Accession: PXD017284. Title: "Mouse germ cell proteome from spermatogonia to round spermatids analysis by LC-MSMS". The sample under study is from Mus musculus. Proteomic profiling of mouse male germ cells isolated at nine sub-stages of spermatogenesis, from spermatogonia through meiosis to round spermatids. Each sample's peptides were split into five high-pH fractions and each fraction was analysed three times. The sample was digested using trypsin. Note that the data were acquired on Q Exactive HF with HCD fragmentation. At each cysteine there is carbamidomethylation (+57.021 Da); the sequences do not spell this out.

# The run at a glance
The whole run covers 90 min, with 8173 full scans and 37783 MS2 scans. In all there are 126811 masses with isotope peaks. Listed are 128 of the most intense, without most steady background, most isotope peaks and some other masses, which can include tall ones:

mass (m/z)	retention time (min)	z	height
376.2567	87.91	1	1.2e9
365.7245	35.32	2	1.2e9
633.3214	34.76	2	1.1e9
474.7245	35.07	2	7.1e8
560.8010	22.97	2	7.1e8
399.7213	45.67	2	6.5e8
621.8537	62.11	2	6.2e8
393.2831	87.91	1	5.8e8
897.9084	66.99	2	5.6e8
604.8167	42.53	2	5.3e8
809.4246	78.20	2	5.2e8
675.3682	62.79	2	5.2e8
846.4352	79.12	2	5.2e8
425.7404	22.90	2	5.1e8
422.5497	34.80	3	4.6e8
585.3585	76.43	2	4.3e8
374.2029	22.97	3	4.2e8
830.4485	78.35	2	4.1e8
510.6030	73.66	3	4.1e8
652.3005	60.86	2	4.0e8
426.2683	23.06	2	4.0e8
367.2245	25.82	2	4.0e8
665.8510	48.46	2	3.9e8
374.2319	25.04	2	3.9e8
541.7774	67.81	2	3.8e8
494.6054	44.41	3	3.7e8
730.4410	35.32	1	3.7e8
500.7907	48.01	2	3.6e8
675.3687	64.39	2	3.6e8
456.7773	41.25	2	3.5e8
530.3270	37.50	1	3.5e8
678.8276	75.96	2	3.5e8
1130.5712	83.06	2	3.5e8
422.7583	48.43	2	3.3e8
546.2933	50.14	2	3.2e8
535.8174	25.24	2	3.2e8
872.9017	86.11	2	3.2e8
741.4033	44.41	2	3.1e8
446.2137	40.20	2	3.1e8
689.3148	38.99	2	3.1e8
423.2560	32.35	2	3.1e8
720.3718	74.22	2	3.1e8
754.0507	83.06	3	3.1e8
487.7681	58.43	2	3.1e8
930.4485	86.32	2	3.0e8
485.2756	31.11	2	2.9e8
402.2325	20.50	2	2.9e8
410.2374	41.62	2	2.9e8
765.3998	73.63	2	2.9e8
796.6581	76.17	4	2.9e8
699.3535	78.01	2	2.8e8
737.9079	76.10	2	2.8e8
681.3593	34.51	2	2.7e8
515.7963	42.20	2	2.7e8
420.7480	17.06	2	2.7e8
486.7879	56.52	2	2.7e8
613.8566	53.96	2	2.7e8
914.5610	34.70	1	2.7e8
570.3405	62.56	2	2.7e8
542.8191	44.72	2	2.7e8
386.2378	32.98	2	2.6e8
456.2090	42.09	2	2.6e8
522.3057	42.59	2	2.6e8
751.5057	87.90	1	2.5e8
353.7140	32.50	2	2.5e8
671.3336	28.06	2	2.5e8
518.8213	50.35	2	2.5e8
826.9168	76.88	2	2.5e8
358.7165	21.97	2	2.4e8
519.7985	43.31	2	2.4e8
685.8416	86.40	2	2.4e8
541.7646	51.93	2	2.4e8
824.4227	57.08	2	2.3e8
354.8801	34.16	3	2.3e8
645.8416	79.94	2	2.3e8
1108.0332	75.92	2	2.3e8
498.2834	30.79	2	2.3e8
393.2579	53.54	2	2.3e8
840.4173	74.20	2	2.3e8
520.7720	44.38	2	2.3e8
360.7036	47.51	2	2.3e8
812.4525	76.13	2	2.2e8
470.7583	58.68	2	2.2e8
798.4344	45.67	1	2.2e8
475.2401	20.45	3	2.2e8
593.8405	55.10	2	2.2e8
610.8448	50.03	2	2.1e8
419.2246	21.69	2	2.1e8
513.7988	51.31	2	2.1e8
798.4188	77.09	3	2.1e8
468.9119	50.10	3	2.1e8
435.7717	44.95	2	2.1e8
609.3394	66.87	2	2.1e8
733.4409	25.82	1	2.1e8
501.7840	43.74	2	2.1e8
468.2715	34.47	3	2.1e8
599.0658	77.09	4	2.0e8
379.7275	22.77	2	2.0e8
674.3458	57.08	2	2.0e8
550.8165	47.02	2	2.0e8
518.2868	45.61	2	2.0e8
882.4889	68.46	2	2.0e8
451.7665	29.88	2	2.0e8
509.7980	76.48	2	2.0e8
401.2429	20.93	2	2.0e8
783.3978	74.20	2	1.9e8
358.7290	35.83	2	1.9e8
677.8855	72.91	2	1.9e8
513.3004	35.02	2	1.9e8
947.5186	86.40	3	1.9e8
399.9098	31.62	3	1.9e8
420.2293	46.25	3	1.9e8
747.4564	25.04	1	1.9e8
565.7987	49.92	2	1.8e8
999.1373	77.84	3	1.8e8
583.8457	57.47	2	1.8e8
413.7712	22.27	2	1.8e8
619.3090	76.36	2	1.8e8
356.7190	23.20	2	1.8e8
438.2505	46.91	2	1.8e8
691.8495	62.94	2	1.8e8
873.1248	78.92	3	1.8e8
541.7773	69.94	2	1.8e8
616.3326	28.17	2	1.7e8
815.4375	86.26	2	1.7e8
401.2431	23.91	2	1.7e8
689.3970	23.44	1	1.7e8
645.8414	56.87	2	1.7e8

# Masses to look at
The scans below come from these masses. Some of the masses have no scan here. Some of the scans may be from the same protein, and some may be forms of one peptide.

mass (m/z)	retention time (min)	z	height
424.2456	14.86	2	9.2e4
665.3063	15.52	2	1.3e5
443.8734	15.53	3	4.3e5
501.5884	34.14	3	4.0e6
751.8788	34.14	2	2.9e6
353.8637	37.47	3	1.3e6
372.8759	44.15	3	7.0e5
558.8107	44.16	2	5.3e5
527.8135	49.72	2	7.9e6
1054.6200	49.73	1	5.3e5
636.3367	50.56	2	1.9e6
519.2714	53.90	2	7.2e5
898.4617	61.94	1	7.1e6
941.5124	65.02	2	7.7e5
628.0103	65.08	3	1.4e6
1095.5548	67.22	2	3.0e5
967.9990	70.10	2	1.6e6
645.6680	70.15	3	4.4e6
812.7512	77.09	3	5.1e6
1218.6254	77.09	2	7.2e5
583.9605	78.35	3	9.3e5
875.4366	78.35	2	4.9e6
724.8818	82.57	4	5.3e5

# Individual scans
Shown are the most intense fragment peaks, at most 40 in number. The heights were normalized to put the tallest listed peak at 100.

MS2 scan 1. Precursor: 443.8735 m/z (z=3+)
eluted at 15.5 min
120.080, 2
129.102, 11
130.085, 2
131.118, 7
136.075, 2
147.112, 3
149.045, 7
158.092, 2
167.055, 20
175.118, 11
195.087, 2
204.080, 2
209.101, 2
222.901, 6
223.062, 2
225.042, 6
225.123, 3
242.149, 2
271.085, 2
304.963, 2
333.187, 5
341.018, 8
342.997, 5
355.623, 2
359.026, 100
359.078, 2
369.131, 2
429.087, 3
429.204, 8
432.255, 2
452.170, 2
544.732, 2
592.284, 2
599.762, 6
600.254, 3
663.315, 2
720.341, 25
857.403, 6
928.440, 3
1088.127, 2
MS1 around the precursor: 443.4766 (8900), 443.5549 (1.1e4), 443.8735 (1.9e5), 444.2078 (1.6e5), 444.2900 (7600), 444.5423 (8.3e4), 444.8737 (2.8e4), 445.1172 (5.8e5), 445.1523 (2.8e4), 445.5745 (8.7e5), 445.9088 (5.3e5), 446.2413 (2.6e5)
Suggested sequence: IQCAHGACVASR
Probability: 0.99
Other possibilities: none
Fragment assignments: 175.118: y1, 333.187: y3, 432.255: y4, 592.284: y5, 663.315: y6, 720.341: y7, 857.403: y8, 429.204: y8^2+, 928.440: y9, 544.732: y10^2+, 242.149: b2, 158.092: y1-NH3, 599.762: y11-H2O^2+, 600.254: y11-NH3^2+, 225.123: b2-NH3, 369.131: internal CAH

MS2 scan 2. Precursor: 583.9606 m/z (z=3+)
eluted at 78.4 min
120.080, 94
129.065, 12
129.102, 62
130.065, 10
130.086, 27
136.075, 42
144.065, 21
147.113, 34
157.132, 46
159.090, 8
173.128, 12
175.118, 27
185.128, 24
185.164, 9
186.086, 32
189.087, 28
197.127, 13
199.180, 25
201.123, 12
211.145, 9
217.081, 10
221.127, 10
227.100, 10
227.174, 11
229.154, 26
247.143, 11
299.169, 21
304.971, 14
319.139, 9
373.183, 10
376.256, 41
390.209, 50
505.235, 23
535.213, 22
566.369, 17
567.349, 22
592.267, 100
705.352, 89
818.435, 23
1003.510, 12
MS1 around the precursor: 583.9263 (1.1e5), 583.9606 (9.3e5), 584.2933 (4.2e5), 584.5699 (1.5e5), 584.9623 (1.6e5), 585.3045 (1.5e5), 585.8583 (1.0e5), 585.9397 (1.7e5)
Suggested sequence: DTGNFVIGQILSDQSR
Probability: 0.99
Other possibilities: none
Fragment assignments: 175.118: y1, 390.209: y3, 505.235: y4, 592.267: y5, 705.352: y6, 818.435: y7, 1003.510: y9, 217.081: b2, 535.213: b5, 373.183: y3-NH3, 189.087: a2, 173.128: internal LS-CO, 186.086: internal GQ, 199.180: internal IL-CO, 201.123: internal LS, 227.174: internal IL, 247.143: internal FV, 299.169: internal IGQ, 319.139: internal GNF, 120.080: Imm-F

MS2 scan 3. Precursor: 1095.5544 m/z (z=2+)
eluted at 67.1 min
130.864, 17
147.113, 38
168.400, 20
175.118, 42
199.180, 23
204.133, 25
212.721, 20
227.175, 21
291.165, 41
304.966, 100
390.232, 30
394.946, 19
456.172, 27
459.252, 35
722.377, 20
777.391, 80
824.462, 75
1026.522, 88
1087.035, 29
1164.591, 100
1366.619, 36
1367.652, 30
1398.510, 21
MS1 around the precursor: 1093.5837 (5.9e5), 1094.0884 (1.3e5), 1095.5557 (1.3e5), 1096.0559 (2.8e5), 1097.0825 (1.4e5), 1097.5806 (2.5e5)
Suggested sequence: no confident match

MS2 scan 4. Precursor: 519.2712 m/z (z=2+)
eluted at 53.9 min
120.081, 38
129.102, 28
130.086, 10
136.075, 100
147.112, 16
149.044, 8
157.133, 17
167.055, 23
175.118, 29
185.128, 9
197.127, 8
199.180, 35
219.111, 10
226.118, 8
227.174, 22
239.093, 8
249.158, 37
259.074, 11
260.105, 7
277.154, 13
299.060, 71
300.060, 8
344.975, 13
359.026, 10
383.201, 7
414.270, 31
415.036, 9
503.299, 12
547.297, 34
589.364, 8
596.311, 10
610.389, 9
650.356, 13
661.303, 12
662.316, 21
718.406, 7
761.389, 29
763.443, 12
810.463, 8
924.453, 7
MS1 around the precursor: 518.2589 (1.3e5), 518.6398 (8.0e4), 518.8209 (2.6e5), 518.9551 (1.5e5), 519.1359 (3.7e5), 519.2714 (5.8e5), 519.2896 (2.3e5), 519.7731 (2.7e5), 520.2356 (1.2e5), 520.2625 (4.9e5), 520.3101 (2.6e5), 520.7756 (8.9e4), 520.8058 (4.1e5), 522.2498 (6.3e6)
Suggested sequence: LYVDFPQR
Probability: 0.99
Other possibilities: none
Fragment assignments: 175.118: y1, 547.297: y4, 662.316: y5, 761.389: y6, 924.453: y7, 277.154: b2, 383.201: y3-NH3, 249.158: a2, 226.118: internal PQ, 120.081: Imm-F, 136.075: Imm-Y

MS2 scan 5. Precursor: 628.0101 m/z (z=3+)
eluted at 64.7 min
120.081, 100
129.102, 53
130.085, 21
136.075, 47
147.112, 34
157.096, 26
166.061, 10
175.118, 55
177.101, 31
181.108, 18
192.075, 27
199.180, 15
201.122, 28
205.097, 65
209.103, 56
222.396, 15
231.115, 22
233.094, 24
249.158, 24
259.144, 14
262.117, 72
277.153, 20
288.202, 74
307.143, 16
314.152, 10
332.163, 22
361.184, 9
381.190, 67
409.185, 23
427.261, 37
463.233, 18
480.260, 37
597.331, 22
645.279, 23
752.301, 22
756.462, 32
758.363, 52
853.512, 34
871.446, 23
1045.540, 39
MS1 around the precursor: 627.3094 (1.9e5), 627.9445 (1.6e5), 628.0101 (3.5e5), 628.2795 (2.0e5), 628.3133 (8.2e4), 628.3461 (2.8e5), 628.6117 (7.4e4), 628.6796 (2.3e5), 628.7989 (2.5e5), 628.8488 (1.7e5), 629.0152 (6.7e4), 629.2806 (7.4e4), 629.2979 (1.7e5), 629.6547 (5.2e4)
Suggested sequence: KGAADSDLLASPPAIASLGK
Probability: 0.90
Other possibilities: none
Fragment assignments: 147.112: y1, 756.462: y8, 853.512: y9, 427.261: y9^2+, 645.279: b7, 758.363: b8, 871.446: b9, 129.102: y1-H2O, 130.085: y1-NH3, 120.081: b3-H2O^2+, 463.233: b10-NH3^2+

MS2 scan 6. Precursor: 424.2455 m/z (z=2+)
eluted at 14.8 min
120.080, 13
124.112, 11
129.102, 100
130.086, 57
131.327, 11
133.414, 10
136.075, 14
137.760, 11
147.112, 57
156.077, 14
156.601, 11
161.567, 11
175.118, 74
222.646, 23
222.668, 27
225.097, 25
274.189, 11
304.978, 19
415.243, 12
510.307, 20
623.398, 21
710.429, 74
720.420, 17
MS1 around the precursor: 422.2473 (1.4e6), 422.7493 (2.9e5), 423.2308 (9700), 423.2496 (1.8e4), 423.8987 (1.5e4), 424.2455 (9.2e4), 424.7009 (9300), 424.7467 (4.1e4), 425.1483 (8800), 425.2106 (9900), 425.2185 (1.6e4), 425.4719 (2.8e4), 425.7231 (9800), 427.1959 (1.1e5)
Suggested sequence: HSLVHVR
Probability: 0.99
Other possibilities: none
Fragment assignments: 175.118: y1, 274.189: y2, 623.398: y5, 710.429: y6, 225.097: b2, 415.243: prec-H2O^2+

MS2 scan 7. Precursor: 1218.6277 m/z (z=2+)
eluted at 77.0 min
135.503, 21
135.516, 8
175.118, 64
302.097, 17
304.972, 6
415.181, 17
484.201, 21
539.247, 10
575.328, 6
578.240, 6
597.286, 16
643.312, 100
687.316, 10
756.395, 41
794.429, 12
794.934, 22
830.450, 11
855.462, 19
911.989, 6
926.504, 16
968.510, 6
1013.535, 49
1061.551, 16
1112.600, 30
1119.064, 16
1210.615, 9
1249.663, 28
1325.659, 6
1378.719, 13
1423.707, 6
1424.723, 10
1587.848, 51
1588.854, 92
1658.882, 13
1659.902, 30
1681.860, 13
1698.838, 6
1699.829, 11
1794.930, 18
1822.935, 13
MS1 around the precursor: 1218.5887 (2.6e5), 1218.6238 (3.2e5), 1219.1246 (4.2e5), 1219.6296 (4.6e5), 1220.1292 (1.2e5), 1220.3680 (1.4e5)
Suggested sequence: SINGELYAPLQ[+0.9840]HVSAVLPGGAADR
Probability: 0.95
Other possibilities: none
Fragment assignments: 175.118: y1, 643.312: y7, 756.395: y8, 855.462: y9, 926.504: y10, 1013.535: y11, 1112.600: y12, 1249.663: y13, 1378.719: y14, 1588.854: y16, 794.934: y16^2+, 1659.902: y17, 830.450: y17^2+, 1822.935: y18, 911.989: y18^2+, 968.510: y19^2+, 1061.551: y21^2+, 1423.707: b13, 484.201: b5-NH3, 597.286: b6-NH3

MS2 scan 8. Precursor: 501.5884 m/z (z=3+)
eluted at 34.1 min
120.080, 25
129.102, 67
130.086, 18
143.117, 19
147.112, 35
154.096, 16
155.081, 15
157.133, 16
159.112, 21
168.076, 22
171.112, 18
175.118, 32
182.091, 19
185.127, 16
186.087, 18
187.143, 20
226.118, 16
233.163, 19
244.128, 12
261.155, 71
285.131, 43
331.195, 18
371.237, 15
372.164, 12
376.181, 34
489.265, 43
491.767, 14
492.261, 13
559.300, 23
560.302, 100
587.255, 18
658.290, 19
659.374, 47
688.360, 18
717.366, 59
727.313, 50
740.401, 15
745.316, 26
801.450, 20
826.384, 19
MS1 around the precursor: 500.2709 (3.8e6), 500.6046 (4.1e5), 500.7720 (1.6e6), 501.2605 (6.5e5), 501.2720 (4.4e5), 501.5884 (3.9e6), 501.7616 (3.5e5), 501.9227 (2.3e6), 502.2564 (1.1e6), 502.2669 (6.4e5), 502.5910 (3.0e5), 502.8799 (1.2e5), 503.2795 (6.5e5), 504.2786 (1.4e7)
Suggested sequence: FHSASGASVVALDNK
Probability: 0.99
Other possibilities: none
Fragment assignments: 147.112: y1, 261.155: y2, 376.181: y3, 489.265: y4, 560.302: y5, 659.374: y6, 285.131: b2, 372.164: b3, 587.255: b6, 658.290: b7, 745.316: b8, 129.102: y1-H2O, 130.086: y1-NH3, 244.128: y2-NH3, 727.313: b8-H2O, 826.384: b9-H2O, 143.117: internal VA-CO, 157.133: internal AL-CO, 171.112: internal VA, 185.127: internal AL, 120.080: Imm-F

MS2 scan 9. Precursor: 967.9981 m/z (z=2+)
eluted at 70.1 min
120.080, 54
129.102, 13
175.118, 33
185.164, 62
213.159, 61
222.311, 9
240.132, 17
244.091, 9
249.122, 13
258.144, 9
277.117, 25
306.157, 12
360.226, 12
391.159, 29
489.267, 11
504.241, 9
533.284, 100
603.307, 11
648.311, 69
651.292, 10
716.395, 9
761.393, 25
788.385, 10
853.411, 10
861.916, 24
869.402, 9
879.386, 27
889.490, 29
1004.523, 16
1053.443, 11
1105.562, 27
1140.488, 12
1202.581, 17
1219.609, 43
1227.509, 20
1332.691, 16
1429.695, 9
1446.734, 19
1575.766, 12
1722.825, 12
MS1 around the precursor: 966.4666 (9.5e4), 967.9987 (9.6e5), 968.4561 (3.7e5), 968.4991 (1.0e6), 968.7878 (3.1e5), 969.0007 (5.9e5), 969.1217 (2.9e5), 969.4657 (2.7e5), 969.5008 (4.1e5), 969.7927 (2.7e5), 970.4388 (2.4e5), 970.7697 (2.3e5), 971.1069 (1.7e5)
Suggested sequence: LVFENLNTDKLN[+0.9840]NIMR
Probability: 0.98
Other possibilities: none
Fragment assignments: 175.118: y1, 306.157: y2, 533.284: y4, 648.311: y5, 761.393: y6, 889.490: y7, 1004.523: y8, 1105.562: y9, 1219.609: y10, 1332.691: y11, 1446.734: y12, 1575.766: y13, 788.385: y13^2+, 1722.825: y14, 861.916: y14^2+, 213.159: b2, 360.226: b3, 489.267: b4, 603.307: b5, 716.395: b6, 1202.581: y10-NH3, 1429.695: y12-NH3, 853.411: y14-NH3^2+, 185.164: a2, 244.091: internal EN, 249.122: internal FE-CO, 277.117: internal FE, 391.159: internal FEN, 504.241: internal FENL, 120.080: Imm-F

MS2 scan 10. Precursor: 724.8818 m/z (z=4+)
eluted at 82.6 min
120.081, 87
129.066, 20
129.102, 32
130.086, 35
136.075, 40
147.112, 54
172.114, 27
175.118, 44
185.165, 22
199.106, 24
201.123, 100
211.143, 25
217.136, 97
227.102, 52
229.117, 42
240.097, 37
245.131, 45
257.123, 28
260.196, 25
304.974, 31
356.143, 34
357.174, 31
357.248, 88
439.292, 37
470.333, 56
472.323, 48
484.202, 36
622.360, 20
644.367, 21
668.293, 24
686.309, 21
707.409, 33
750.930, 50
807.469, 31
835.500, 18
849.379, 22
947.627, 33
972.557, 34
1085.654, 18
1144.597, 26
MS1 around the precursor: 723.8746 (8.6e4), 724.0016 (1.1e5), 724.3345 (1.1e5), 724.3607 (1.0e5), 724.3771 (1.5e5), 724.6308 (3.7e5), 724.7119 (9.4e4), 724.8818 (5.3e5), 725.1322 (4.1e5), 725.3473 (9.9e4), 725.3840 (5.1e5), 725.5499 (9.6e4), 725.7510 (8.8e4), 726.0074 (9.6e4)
Suggested sequence: DLQQSNPEEQLLSGISALHLHDLPLK via the M+1 peak
Probability: 0.99
Other possibilities: none
Fragment assignments: 147.112: y1, 260.196: y2, 357.248: y3, 470.333: y4, 835.500: y7, 972.557: y8, 622.360: y11^2+, 707.409: y13^2+, 750.930: y14^2+, 807.469: y15^2+, 229.117: b2, 357.174: b3, 686.309: b6, 129.102: y1-H2O, 130.086: y1-NH3, 668.293: b6-H2O, 201.123: a2, 199.106: internal PE-CO, 211.143: internal LP, 227.102: internal PE, 257.123: internal QQ, 356.143: internal PEE, 484.202: internal PEEQ

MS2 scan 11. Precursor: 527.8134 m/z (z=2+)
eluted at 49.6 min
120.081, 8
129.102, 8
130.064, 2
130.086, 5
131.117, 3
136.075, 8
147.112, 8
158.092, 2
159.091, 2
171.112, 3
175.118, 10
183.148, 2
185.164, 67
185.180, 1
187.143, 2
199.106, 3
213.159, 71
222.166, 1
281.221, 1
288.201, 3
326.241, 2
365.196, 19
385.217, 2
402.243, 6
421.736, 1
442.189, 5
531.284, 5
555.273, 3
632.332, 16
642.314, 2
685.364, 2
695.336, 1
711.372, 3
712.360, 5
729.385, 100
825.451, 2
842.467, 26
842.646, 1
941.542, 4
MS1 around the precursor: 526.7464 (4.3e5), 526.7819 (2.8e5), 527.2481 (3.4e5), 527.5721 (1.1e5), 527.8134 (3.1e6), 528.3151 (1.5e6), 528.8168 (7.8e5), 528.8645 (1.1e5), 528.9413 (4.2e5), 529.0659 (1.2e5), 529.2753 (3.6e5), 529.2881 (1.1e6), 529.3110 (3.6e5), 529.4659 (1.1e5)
Suggested sequence: IVIPTENIR
Probability: 0.99
Other possibilities: none
Fragment assignments: 175.118: y1, 288.201: y2, 402.243: y3, 531.284: y4, 632.332: y5, 729.385: y6, 365.196: y6^2+, 842.467: y7, 421.736: y7^2+, 941.542: y8, 213.159: b2, 326.241: b3, 158.092: y1-NH3, 385.217: y3-NH3, 711.372: y6-H2O, 712.360: y6-NH3, 185.164: a2, 171.112: internal PT-CO, 199.106: internal PT, 442.189: internal PTEN, 555.273: internal PTENI

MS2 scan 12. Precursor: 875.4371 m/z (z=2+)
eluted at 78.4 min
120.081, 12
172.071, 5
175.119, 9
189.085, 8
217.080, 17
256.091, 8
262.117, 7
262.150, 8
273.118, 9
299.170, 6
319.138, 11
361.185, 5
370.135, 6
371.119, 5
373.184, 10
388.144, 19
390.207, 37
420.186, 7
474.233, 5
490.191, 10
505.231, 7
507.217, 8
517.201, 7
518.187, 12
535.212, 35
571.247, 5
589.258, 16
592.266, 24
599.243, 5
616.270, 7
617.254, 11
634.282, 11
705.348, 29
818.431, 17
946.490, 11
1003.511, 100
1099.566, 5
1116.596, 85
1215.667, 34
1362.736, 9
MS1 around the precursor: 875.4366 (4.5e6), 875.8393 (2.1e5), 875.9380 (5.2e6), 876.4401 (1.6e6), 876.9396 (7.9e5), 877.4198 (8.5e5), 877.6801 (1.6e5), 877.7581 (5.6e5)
Same neutral mass as scan 2, in a different charge state and at about the same time. Shared peaks include that scan's b5, y1, y3, y4, y5, y6, y7 and y9.
Suggested sequence: DTGNFVIGQILSDQSR
Probability: 0.99
Other possibilities: none
Fragment assignments: 175.119: y1, 262.150: y2, 390.207: y3, 505.231: y4, 592.266: y5, 705.348: y6, 818.431: y7, 946.490: y8, 1003.511: y9, 1116.596: y10, 1215.667: y11, 1362.736: y12, 217.080: b2, 388.144: b4, 535.212: b5, 634.282: b6, 373.184: y3-NH3, 1099.566: y10-NH3, 256.091: b3-H2O, 370.135: b4-H2O, 371.119: b4-NH3, 517.201: b5-H2O, 518.187: b5-NH3, 616.270: b6-H2O, 617.254: b6-NH3, 189.085: a2, 507.217: a5, 172.071: internal GN, 262.117: internal NF, 273.118: internal TGN, 299.170: internal IGQ, 319.138: internal GNF, 361.185: internal NFV, 420.186: internal TGNF, 120.081: Imm-F

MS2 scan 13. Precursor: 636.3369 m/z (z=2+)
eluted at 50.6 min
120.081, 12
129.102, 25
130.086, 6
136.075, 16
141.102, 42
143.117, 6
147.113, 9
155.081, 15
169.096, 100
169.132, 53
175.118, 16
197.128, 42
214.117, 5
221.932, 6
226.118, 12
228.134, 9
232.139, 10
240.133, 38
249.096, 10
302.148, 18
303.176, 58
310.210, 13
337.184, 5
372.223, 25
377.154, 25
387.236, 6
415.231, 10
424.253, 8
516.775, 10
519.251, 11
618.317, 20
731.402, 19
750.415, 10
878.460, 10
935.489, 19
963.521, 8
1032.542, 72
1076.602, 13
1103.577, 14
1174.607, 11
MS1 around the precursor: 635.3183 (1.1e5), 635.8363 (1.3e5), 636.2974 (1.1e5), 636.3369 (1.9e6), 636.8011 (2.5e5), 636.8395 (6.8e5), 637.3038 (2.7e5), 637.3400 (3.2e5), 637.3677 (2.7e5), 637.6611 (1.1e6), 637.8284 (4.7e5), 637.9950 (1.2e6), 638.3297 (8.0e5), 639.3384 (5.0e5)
Suggested sequence: PAAPGFLVTDQR
Probability: 0.99
Other possibilities: none
Fragment assignments: 175.118: y1, 303.176: y2, 519.251: y4, 618.317: y5, 731.402: y6, 935.489: y8, 1032.542: y9, 516.775: y9^2+, 1103.577: y10, 1174.607: y11, 169.096: b2, 240.133: b3, 337.184: b4, 141.102: a2, 155.081: internal PG, 226.118: internal APG, 302.148: internal PGF, 415.231: internal PGFL, 120.081: Imm-F

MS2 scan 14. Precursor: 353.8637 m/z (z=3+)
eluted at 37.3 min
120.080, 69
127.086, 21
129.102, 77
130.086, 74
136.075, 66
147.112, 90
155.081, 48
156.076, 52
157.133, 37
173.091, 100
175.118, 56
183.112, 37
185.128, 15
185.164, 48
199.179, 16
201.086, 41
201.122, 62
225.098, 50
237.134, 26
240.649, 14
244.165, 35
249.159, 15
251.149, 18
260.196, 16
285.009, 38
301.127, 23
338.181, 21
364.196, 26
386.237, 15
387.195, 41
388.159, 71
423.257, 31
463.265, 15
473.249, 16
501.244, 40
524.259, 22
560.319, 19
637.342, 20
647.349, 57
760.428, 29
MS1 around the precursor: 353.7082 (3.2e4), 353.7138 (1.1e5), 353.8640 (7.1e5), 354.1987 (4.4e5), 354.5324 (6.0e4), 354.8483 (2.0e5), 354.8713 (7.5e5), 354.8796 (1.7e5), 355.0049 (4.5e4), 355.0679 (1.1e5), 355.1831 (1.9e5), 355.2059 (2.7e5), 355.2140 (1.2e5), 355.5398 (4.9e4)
Suggested sequence: AEVLSHYIK
Probability: 0.99
Other possibilities: none
Fragment assignments: 147.112: y1, 260.196: y2, 423.257: y3, 560.319: y4, 647.349: y5, 760.428: y6, 201.086: b2, 129.102: y1-H2O, 130.086: y1-NH3, 173.091: a2, 338.181: internal LSH, 388.159: internal SHY, 501.244: internal LSHY, 136.075: Imm-Y

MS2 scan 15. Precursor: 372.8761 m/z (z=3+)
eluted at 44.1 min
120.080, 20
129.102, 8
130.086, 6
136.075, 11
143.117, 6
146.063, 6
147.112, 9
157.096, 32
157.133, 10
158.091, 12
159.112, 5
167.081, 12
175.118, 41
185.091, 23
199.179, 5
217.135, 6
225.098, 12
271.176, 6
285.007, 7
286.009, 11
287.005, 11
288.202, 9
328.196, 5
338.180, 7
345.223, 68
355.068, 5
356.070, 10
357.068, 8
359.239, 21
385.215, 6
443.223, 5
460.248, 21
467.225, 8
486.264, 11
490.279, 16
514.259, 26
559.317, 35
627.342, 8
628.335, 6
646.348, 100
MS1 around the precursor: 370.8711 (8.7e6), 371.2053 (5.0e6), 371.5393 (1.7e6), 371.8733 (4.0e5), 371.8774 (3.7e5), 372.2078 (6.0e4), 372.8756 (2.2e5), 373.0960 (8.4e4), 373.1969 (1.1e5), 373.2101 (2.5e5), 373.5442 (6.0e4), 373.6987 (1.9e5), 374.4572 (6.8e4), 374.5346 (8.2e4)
Suggested sequence: LRDEIMALR
Probability: 0.99
Other possibilities: none
Fragment assignments: 175.118: y1, 288.202: y2, 359.239: y3, 490.279: y4, 385.215: b3, 514.259: b4, 627.342: b5, 158.091: y1-NH3, 271.176: y2-NH3, 486.264: a4

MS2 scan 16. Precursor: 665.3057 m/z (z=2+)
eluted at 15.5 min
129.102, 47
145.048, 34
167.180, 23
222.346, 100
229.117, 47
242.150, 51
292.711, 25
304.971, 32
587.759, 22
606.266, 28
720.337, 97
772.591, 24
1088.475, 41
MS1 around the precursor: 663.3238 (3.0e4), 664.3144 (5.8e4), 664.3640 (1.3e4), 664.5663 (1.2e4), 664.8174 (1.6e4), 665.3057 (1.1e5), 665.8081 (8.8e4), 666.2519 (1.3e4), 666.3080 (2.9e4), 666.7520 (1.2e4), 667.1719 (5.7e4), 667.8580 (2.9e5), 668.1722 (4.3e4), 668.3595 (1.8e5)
Suggested sequence: IQCAHGACVASR
Probability: 0.60
Other possibilities: none
Fragment assignments: 720.337: y7, 1088.475: y10, 242.150: b2

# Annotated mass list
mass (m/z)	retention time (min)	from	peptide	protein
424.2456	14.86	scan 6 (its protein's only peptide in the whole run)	HSLVHVR	Gen1 (rests on one peptide)
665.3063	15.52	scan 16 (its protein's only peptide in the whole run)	IQCAHGACVASR (uncertain)	Fut11, if the peptide is right (rests on one peptide)
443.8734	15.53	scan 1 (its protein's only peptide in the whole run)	IQCAHGACVASR	Fut11 (rests on one peptide)
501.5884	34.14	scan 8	FHSASGASVVALDNK	Tsc22d3 (or a close relative)
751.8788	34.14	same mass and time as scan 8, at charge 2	FHSASGASVVALDNK	Tsc22d3 (or a close relative)
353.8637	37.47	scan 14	AEVLSHYIK	Ralgps2
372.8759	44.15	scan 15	LRDEIMALR	Dst
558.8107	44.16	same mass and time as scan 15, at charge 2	LRDEIMALR	Dst
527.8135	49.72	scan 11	IVIPTENIR	Pola1
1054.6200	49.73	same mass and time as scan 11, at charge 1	IVIPTENIR	Pola1
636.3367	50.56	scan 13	PAAPGFLVTDQR	Dlgap5
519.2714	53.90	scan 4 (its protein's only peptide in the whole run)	LYVDFPQR	Stat6 (rests on one peptide)
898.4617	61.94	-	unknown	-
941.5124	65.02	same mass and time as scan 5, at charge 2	KGAADSDLLASPPAIASLGK	Ankle2
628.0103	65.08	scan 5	KGAADSDLLASPPAIASLGK	Ankle2
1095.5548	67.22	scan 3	unknown	-
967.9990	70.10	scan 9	LVFENLNTDKLN[+0.9840]NIMR	Tsc22d3 (or a close relative)
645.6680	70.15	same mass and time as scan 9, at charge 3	LVFENLNTDKLN[+0.9840]NIMR	Tsc22d3 (or a close relative)
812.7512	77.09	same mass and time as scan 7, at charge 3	SINGELYAPLQ[+0.9840]HVSAVLPGGAADR	Snx27
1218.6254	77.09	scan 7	SINGELYAPLQ[+0.9840]HVSAVLPGGAADR	Snx27
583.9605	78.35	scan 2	DTGNFVIGQILSDQSR	Pola1
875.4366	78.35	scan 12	DTGNFVIGQILSDQSR	Pola1
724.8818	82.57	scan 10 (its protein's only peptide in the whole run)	DLQQSNPEEQLLSGISALHLHDLPLK via the M+1 peak	Gen1 (rests on one peptide)

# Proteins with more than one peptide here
- Scans 2, 11 and 12: 2 peptides of DNA polymerase alpha catalytic subunit (Pola1, P33609). These scans cover residues 725-733 and 1094-1109 of its 1465 residues.
- Scans 6 and 10: 2 peptides of Flap endonuclease GEN homolog 1 (Gen1, Q8BMI4). These scans cover residues 644-669 and 820-826 of its 908 residues.
- Scans 8 and 9: 2 peptides of Isoform 4 of TSC22 domain family protein 3 (Tsc22d3, Q9Z2S7-4). These scans cover residues 86-101 and 136-150 of its 234 residues. Each could also come from a close relative.